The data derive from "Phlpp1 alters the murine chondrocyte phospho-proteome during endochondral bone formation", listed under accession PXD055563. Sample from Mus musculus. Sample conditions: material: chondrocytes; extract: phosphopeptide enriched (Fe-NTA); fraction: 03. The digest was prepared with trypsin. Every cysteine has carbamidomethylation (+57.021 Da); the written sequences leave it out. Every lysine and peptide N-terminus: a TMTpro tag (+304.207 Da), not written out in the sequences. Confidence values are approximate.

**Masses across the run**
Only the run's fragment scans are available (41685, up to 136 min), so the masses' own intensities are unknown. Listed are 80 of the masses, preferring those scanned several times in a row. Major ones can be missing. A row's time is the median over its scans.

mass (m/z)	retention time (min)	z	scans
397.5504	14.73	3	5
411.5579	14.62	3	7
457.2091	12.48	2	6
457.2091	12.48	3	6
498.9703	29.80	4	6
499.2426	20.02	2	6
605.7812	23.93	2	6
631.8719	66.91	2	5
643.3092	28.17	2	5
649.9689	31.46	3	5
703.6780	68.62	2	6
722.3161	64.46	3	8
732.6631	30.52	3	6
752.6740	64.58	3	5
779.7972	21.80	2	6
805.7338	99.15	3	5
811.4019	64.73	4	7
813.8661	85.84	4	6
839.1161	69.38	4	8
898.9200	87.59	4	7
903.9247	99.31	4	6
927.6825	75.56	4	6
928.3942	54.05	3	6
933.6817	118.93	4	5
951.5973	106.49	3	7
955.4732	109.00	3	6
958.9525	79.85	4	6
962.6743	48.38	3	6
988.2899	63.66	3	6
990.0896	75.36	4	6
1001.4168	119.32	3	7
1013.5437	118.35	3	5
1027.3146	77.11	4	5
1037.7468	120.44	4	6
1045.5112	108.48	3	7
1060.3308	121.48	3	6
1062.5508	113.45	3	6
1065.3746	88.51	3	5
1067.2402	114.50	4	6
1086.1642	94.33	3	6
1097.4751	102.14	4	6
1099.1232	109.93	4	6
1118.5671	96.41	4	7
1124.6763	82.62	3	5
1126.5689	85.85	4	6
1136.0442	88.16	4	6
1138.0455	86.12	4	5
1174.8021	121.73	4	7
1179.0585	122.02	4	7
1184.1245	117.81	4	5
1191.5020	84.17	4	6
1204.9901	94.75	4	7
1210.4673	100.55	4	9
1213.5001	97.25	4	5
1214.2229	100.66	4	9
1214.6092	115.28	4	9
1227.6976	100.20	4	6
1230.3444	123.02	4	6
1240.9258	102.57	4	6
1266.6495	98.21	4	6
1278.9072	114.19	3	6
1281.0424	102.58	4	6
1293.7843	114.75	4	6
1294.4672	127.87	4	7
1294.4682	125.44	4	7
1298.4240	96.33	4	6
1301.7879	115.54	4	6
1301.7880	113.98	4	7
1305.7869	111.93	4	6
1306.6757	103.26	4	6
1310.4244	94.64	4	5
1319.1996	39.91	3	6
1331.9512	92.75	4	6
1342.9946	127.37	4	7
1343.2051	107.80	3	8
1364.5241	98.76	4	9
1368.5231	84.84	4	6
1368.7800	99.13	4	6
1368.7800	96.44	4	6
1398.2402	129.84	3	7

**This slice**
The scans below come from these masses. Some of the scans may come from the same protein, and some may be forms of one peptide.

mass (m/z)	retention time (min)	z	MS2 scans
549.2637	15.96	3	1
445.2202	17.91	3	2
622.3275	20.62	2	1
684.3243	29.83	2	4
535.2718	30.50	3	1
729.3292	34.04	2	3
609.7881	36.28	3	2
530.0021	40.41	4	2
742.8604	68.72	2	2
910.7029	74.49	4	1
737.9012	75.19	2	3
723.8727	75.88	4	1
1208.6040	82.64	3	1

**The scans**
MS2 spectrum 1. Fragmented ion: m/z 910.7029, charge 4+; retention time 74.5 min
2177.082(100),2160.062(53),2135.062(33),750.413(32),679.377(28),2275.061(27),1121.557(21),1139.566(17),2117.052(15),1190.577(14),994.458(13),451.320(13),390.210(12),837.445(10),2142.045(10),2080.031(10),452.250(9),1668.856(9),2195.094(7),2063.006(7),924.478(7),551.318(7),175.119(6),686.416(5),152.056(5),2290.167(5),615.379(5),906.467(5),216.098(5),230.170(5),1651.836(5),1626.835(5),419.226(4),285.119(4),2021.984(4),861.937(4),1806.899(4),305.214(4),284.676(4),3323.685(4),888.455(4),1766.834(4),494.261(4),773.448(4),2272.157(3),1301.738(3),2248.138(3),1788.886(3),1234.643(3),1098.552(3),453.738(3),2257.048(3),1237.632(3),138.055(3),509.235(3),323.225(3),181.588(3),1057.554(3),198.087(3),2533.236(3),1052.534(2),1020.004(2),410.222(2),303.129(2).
Top candidate: M[+15.9949]VQASSQSLLPPAQDRPRS[+79.9663]PVPSAFSDQSR - confident, 99%
Source protein: Serine/arginine repetitive matrix protein 2 (Srrm2, Q8BTI8)
Fragment matches: y1 (175.119), int. SQ-H2O (198.087), int. SQ (216.098), int. SSQ-H2O (285.119), int. SSQ (303.129), cleaved tag (305.214), y3 (390.210), b1 (452.250), int. PPAQD (509.235), b2 (551.318), b3-CH4SO (615.379), b3 (679.377), b4-CH4SO (686.416), b4 (750.413), b5-CH4SO (773.448), b5 (837.445), b6-H2O (906.467), b6 (924.478), y9 (994.458), b7 (1052.534), b8-H2O (1121.557), b8 (1139.566), y11 (1190.577), b9-H2O (1234.643), b10-CH4SO (1301.738), y15-H3PO4 (1668.856), y15 (1766.834), y19-H3PO4 (2080.031), y20-H3PO4 (2177.082), y20-H2O (2257.048), y20 (2275.061), y21-H3PO4 (2290.167)

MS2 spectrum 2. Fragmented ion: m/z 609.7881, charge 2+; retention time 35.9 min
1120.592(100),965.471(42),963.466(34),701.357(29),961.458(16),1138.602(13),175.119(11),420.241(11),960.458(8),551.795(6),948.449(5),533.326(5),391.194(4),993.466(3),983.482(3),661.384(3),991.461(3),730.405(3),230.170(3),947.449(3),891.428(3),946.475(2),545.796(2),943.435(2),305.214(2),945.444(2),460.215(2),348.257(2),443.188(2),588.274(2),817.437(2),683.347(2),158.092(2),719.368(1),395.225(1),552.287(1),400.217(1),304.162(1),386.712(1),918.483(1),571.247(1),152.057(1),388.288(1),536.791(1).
Top candidate: DLQS[+79.9663]SER - confident, 98%
Source protein: Serine/arginine repetitive matrix protein 2 (Srrm2, Q8BTI8)
Fragment matches: y1-NH3 (158.092), y1 (175.119), y2 (304.162), cleaved tag (305.214), y3 (391.194), b1 (420.241), y4-H3PO4 (460.215), b2 (533.326), y5-H3PO4 (588.274), b3 (661.384), y6-H3PO4 (701.357), b4-H3PO4 (730.405), b5-H3PO4 (817.437), b6-H3PO4 (946.475)

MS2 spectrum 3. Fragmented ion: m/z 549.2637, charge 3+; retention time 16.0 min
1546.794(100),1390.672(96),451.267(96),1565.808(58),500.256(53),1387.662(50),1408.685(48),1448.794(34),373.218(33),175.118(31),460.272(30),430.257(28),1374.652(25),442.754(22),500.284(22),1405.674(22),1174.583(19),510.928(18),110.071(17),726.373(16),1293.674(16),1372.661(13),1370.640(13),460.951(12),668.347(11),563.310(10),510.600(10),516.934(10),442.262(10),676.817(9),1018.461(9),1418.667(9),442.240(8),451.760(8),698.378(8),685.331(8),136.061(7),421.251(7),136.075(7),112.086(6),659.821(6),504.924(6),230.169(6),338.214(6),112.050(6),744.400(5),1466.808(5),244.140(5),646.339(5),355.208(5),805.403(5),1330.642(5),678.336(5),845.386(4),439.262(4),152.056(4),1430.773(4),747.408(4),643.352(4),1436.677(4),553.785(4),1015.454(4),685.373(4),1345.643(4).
Top candidate: GGSGYHSRS[+79.9663]PTR - probable, 85%
Source protein: Serine/arginine repetitive matrix protein 2 (Srrm2, Q8BTI8)
Fragment matches: immonium H (110.071), immonium R-NH3 (112.086), immonium Y (136.075), y1 (175.118), y3-H2O (355.208), y3 (373.218), y4-H3PO4 (442.240), b8^2 (553.785), b4 (563.310), y6-H3PO4 (685.373), a5 (698.378), b5 (726.373)

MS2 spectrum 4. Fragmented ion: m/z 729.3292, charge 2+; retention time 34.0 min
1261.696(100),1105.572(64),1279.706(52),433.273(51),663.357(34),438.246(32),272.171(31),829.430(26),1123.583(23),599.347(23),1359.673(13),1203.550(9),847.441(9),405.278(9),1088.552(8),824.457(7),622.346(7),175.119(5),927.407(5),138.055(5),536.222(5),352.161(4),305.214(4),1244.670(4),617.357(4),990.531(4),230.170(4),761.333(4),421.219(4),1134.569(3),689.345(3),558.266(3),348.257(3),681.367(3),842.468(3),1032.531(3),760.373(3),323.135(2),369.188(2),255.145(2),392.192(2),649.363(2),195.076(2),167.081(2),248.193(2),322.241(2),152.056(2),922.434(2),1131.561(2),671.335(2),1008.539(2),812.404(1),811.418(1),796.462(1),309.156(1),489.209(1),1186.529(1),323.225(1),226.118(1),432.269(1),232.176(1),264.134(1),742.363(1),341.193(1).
Top candidate: QPS[+79.9663]PQPS[+79.9663]PR - confident, 99%
Source protein: Serine/arginine repetitive matrix protein 2 (Srrm2, Q8BTI8)
Fragment matches: y1 (175.119), y2-NH3 (255.145), y2 (272.171), cleaved tag (305.214), y3-H3PO4 (341.193), a1 (405.278), b1 (433.273), y4-H3PO4 (438.246), y4 (536.222), b3-H3PO4 (599.347), y6-H3PO4 (663.357), y6 (761.333), b5-H3PO4 (824.457), b5 (922.434), y8-H3PO4 (927.407)

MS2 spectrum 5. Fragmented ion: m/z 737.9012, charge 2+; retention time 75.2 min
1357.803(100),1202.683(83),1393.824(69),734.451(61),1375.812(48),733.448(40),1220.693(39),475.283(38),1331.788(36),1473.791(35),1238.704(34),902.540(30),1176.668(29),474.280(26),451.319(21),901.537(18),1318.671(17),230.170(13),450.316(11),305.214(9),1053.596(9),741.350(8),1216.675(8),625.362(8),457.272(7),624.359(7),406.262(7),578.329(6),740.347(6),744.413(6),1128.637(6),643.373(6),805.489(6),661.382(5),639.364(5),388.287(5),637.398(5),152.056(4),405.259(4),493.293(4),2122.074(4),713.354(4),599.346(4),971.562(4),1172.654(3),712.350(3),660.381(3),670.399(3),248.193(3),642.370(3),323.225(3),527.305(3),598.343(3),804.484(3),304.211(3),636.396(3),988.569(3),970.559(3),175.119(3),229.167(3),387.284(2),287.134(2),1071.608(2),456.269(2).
Top candidate: TS[+79.9663]PAPWK - confident, 99%
Source protein: Serine/arginine repetitive matrix protein 2 (Srrm2, Q8BTI8)
Fragment matches: cleaved tag (305.214), b1 (406.262), y1 (451.319), b2-H3PO4 (475.283), y2 (637.398), b4-H3PO4 (643.373), a4 (713.354), y3 (734.451), b4 (741.350), y4 (805.489), y5 (902.540), y6-H3PO4 (971.562)

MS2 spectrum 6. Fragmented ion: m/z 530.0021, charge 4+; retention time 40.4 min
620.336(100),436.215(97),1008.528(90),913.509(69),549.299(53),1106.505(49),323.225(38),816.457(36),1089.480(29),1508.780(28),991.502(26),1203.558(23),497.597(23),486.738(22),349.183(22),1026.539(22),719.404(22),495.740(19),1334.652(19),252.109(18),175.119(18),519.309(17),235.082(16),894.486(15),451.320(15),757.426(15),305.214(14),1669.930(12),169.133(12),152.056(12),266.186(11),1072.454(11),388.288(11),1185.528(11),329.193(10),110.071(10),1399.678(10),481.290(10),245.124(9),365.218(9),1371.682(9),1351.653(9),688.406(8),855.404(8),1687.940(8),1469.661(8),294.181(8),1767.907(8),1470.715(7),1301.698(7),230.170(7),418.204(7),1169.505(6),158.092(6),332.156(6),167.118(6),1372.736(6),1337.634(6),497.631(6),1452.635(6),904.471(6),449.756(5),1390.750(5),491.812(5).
Top candidate: NHS[+79.9663]GSRT[+79.9663]PPVALSSSR - possible, 45% / NHSGS[+79.9663]RT[+79.9663]PPVALSSSR - unlikely, 30% / NHS[+79.9663]GS[+79.9663]RTPPVALSSSR - unlikely, 25%
Positional isomers that this scan does not fully resolve.
Source protein: Serine/arginine repetitive matrix protein 2 (Srrm2, Q8BTI8)
Fragment matches (first sequence): immonium H (110.071), y1-NH3 (158.092), y1 (175.119), y2-NH3 (245.124), int. PPV (294.181), cleaved tag (305.214), y3-NH3 (332.156), y3 (349.183), int. PPVA (365.218), y4-H2O (418.204), y4 (436.215), y5 (549.299), y6 (620.336), y7 (719.404), y8 (816.457), y9 (913.509), b7-H3PO4 (1106.505), b8-H3PO4 (1203.558), b10-H3PO4 (1399.678), b11-H3PO4 (1470.715)

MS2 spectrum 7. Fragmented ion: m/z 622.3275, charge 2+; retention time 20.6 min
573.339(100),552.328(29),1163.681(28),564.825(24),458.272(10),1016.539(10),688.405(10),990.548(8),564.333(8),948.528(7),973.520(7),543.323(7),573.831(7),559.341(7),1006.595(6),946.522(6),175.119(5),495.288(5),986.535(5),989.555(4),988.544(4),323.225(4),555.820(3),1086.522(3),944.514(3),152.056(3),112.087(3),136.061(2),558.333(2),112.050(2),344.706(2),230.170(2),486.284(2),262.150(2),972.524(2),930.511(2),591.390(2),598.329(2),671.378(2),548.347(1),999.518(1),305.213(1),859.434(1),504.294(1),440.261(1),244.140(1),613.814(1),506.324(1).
Top candidate: SRAS[+79.9663]PVSR - confident, 98%
Source protein: Serine/arginine repetitive matrix protein 2 (Srrm2, Q8BTI8)
Fragment matches: immonium R-NH3 (112.087), y1 (175.119), y2-H2O (244.140), y2 (262.150), cleaved tag (305.213), b4-H3PO4^2 (344.706), y4-H2O (440.261), y4 (458.272), b7-H3PO4^2 (486.284), b2 (548.347), prec-H3PO4^2 (573.339), a3 (591.390), y6-H3PO4 (598.329), prec-NH3^2 (613.814), b4-H3PO4 (688.405)

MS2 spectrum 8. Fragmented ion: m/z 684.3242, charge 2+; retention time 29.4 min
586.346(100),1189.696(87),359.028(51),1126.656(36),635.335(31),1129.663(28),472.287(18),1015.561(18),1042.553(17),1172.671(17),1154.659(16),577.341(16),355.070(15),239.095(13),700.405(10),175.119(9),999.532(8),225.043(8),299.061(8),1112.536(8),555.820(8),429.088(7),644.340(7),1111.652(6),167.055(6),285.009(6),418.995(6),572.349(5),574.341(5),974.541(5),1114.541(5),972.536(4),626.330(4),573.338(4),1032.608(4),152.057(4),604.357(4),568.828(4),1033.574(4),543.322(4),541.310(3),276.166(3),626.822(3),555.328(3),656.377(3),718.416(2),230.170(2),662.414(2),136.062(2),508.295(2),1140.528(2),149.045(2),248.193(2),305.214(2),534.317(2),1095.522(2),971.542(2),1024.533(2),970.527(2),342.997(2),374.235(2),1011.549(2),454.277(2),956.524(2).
Top candidate: S[+79.9663]RTS[+79.9663]PVTR - likely, 80% / SRT[+79.9663]S[+79.9663]PVTR - unlikely, 5%
Positional isomers that this scan does not fully resolve.
Source protein: Serine/arginine repetitive matrix protein 2 (Srrm2, Q8BTI8)
Fragment matches (first sequence): y1 (175.119), y2 (276.166), cleaved tag (305.214), y4-H2O (454.277), y4 (472.287), y5-H3PO4 (541.310), prec-H3PO4^2 (635.335)

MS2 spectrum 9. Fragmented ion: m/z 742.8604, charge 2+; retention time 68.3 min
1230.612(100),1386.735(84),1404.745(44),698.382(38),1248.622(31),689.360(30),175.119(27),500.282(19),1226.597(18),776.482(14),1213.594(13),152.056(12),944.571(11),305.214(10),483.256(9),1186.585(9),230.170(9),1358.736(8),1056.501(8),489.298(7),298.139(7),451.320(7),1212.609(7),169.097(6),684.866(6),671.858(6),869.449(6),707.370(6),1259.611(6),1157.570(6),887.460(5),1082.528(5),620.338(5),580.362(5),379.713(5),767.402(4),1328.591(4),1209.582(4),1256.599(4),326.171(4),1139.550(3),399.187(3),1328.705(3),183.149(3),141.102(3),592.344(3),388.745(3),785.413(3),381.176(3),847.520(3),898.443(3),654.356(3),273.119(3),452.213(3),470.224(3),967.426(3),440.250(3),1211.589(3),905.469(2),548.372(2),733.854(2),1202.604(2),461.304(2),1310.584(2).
Top candidate: PSMS[+79.9663]PTPLDR - confident, 98%
Source protein: Serine/arginine repetitive matrix protein 2 (Srrm2, Q8BTI8)
Fragment matches: y1 (175.119), y2-NH3 (273.119), cleaved tag (305.214), int. PLD (326.171), a2 (461.304), y4-NH3 (483.256), b2 (489.298), y4 (500.282), a3 (592.344), b3 (620.338), b4-H3PO4 (689.360), y6 (698.382), prec-H2O^2 (733.854), y7-H3PO4 (767.402), b6-H3PO4 (887.460), y8-H3PO4 (898.443), b6-H2O (967.426)

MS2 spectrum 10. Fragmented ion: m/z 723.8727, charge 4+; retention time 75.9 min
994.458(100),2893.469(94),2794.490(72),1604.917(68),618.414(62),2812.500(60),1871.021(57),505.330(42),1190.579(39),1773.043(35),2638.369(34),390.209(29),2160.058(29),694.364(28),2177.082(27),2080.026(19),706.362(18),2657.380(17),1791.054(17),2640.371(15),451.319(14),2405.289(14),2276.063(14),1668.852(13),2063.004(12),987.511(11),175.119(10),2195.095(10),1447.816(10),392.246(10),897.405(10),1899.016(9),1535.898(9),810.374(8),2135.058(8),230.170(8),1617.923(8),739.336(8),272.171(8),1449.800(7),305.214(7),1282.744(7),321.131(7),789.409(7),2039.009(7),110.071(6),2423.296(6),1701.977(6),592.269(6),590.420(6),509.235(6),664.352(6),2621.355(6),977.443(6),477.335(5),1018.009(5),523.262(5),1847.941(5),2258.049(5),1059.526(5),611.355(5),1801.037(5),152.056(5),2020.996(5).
Compared with scan 1, this peptide measures about 747.32 Da lighter. The peaks in common include scan 1's y1, y3, y9 and y11. Moved by the same mass: scan 1's b8 to 392.246 (b1 here).
Top candidate: SLLPPAQDRPRS[+79.9663]PVPSAFSDQSR - confident, 99%
Source protein: Serine/arginine repetitive matrix protein 2 (Srrm2, Q8BTI8)
Fragment matches: y1 (175.119), cleaved tag (305.214), y3 (390.209), b1 (392.246), a2 (477.335), b2 (505.330), int. PPAQD (509.235), a3 (590.420), y5 (592.269), b3 (618.414), y6 (739.336), y7 (810.374), y8 (897.405), y9 (994.458), y11 (1190.579), b9 (1282.744), b11 (1535.898), b12-H3PO4 (1604.917), y15-H3PO4 (1668.852), b13-H3PO4 (1701.977), b14-H3PO4 (1801.037), a14 (1871.021), b14 (1899.016), y19-H3PO4 (2080.026), y20-H3PO4 (2177.082), y20-NH3 (2258.049), b20-H3PO4 (2405.289)

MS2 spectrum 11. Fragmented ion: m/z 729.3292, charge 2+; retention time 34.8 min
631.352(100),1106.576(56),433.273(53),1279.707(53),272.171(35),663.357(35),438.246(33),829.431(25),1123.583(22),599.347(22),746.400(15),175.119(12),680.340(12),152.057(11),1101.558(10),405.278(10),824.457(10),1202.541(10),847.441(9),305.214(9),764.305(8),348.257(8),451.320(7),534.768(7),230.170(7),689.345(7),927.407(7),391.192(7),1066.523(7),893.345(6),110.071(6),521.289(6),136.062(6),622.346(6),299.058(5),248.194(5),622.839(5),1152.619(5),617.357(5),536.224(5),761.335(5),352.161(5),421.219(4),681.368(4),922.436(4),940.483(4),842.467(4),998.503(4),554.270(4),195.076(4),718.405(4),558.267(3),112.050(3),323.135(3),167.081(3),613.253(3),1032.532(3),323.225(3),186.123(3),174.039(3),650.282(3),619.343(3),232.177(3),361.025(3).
Same precursor as scan 4. Shared peaks include that scan's b1, b5, y1, y2, y4 and y6.
Top candidate: QPS[+79.9663]PQPS[+79.9663]PR - confident, 99%
Source protein: Serine/arginine repetitive matrix protein 2 (Srrm2, Q8BTI8)
Fragment matches: y1 (175.119), y2 (272.171), cleaved tag (305.214), a1 (405.278), b1 (433.273), y4-H3PO4 (438.246), y4 (536.224), b3-H3PO4 (599.347), y6-H3PO4 (663.357), prec-H3PO4^2 (680.340), y6 (761.335), b5-H3PO4 (824.457), b5 (922.436), y8-H3PO4 (927.407)

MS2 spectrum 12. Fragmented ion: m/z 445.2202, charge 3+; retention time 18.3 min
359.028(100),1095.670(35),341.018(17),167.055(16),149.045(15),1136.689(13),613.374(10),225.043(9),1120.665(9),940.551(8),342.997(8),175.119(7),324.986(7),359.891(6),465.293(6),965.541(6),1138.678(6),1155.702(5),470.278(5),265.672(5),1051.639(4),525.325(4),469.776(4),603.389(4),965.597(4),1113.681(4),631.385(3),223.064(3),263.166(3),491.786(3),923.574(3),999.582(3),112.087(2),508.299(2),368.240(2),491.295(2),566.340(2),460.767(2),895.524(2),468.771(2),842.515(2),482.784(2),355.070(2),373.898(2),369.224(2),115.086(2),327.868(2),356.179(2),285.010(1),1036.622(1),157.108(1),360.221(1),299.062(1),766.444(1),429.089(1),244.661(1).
Top candidate: S[+79.9663]RT[+79.9663]PPRR - probable, 90%
Source protein: Serine/arginine repetitive matrix protein 2 (Srrm2, Q8BTI8) (or a close relative)
Fragment matches: immonium R-NH3 (112.087), y1-H2O (157.108), y1 (175.119), y4^2 (263.166), b2-H3PO4^2 (265.672), b3-H3PO4^2 (356.179), y4-NH3 (508.299), y4 (525.325)

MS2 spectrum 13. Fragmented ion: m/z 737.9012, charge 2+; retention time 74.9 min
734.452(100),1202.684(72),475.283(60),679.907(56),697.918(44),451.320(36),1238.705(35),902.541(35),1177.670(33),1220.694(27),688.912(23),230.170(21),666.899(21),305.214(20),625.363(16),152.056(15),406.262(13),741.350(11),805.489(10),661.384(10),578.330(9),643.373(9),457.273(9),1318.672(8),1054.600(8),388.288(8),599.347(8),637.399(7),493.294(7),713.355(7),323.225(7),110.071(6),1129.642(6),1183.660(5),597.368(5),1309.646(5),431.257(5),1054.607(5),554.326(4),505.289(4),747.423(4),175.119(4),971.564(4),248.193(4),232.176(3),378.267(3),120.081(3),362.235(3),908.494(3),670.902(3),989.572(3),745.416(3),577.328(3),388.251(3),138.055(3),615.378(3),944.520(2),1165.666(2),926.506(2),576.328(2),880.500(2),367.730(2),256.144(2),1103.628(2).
The same precursor as scan 5 and at about the same time. Recurring here: that scan's b1, b4, y1, y2, y3, y4 and y5.
Top candidate: TS[+79.9663]PAPWK - confident, 98%
Source protein: Serine/arginine repetitive matrix protein 2 (Srrm2, Q8BTI8)
Fragment matches: cleaved tag (305.214), a1 (378.267), b1 (406.262), y1 (451.320), b2-H3PO4 (475.283), y2 (637.399), b4-H3PO4 (643.373), prec-H3PO4^2 (688.912), a4 (713.355), y3 (734.452), b4 (741.350), y4 (805.489), y5 (902.541), b6-H3PO4 (926.506), y6-H3PO4 (971.564)

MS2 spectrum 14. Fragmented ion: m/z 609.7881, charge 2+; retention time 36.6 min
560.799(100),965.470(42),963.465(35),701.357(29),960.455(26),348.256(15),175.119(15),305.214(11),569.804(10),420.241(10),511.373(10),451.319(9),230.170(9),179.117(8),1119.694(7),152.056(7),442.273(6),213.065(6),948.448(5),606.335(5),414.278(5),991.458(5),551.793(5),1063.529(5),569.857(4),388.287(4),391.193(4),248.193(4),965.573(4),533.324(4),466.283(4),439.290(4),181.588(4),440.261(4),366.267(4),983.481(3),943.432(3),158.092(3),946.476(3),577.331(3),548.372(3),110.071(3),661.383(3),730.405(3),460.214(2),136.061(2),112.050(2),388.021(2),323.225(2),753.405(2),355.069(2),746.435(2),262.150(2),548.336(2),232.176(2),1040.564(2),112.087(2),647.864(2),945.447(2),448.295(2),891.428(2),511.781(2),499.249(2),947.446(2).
The same precursor as scan 2. Shared peaks include that scan's b1, b2, b3, y1 and y3.
Top candidate: DLQS[+79.9663]SER - probable, 95%
Source protein: Serine/arginine repetitive matrix protein 2 (Srrm2, Q8BTI8)
Fragment matches: immonium R-NH3 (112.087), y1-NH3 (158.092), y1 (175.119), cleaved tag (305.214), y3 (391.193), b1 (420.241), y4-H3PO4 (460.214), b2 (533.324), prec-H3PO4^2 (560.799), b3 (661.383), y6-H3PO4 (701.357), b4-H3PO4 (730.405), b6-H3PO4 (946.476)

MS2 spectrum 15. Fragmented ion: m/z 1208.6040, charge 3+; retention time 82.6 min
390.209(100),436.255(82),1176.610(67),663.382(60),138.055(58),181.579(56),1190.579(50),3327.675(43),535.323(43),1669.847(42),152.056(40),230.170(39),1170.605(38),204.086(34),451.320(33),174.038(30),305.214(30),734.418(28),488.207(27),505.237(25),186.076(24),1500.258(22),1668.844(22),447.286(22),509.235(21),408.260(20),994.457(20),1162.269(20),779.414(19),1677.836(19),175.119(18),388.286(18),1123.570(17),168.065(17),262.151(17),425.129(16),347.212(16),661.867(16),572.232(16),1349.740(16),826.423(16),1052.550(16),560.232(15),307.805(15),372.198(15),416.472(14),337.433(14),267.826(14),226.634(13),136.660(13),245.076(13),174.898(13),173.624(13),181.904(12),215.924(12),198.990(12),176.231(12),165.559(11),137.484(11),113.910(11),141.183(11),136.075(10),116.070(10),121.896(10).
Against scan 1, this peptide measures about 15.99 Da lighter. Recurring here: scan 1's y1, y3, y9 and y11. Moved by the same mass: that scan's b1 to 436.255, b2 to 535.323, b3 to 663.382, b4 to 734.418, b8 to 1123.570.
Top candidate: MVQASSQSLLPPAQDRPRS[+79.9663]PVPSAFSDQSR - probable, 90%
Source protein: Serine/arginine repetitive matrix protein 2 (Srrm2, Q8BTI8)
Fragment matches: y1 (175.119), y2 (262.151), cleaved tag (305.214), y3-H2O (372.198), y3 (390.209), a1 (408.260), b1 (436.255), y4-NH3 (488.207), y4 (505.237), int. PPAQD (509.235), b2 (535.323), b3 (663.382), b4 (734.418), y9 (994.457), b8 (1123.570), y11 (1190.579), b10 (1349.740), y15-H3PO4 (1668.844), y15-H3PO4 13C (1669.847)

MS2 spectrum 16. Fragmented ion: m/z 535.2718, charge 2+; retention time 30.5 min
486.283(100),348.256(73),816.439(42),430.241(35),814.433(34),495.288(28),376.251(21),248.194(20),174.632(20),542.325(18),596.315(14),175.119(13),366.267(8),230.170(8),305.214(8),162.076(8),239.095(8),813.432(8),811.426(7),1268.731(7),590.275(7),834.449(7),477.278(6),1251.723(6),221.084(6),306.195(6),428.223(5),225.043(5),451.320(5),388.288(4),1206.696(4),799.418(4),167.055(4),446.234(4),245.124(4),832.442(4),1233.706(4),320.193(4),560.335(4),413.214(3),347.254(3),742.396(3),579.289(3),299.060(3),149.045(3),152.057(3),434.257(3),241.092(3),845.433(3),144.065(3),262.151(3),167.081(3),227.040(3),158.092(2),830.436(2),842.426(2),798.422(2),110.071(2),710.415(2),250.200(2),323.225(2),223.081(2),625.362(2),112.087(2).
Top candidate: APS[+79.9663]PASR - probable, 95%
Source protein: Serine/arginine repetitive matrix protein 2 (Srrm2, Q8BTI8)
Fragment matches: immonium R-NH3 (112.087), y1-NH3 (158.092), y1 (175.119), y2-NH3 (245.124), y2 (262.151), cleaved tag (305.214), a1 (348.256), b1 (376.251), y4-NH3 (413.214), y4 (430.241), prec-H3PO4^2 (486.283), b3-H3PO4 (542.325), y6-H3PO4 (596.315), b5-H3PO4 (710.415)

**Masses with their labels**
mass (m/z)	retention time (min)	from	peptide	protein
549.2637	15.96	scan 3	GGSGYHSRS[+79.9663]PTR	Srrm2
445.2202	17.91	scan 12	S[+79.9663]RT[+79.9663]PPRR	Srrm2 (or a close relative)
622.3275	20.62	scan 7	SRAS[+79.9663]PVSR	Srrm2
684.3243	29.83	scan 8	S[+79.9663]RTS[+79.9663]PVTR (site uncertain)	Srrm2
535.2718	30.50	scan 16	APS[+79.9663]PASR	Srrm2
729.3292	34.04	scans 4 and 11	QPS[+79.9663]PQPS[+79.9663]PR	Srrm2
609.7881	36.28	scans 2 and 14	DLQS[+79.9663]SER	Srrm2
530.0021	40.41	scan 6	NHS[+79.9663]GSRT[+79.9663]PPVALSSSR (site uncertain)	Srrm2
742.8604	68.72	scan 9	PSMS[+79.9663]PTPLDR	Srrm2
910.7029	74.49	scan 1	M[+15.9949]VQASSQSLLPPAQDRPRS[+79.9663]PVPSAFSDQSR	Srrm2
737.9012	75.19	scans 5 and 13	TS[+79.9663]PAPWK	Srrm2
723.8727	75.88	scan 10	SLLPPAQDRPRS[+79.9663]PVPSAFSDQSR	Srrm2
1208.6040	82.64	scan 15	MVQASSQSLLPPAQDRPRS[+79.9663]PVPSAFSDQSR	Srrm2

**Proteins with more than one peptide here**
- Scans 1, 2, 3, 4, 5, 6, 7, 8, 9, 10, 11, 12, 13, 14, 15 and 16: 12 peptides of Serine/arginine repetitive matrix protein 2 (Srrm2, Q8BTI8). These scans cover residues 1674-1680, 1772-1783, 1812-1818, 1866-1873, 1924-1931, 2050-2065, 2072-2081, 2379-2415 and 2654-2669 of its 2703 residues. 1 of the peptides could also come from a close relative.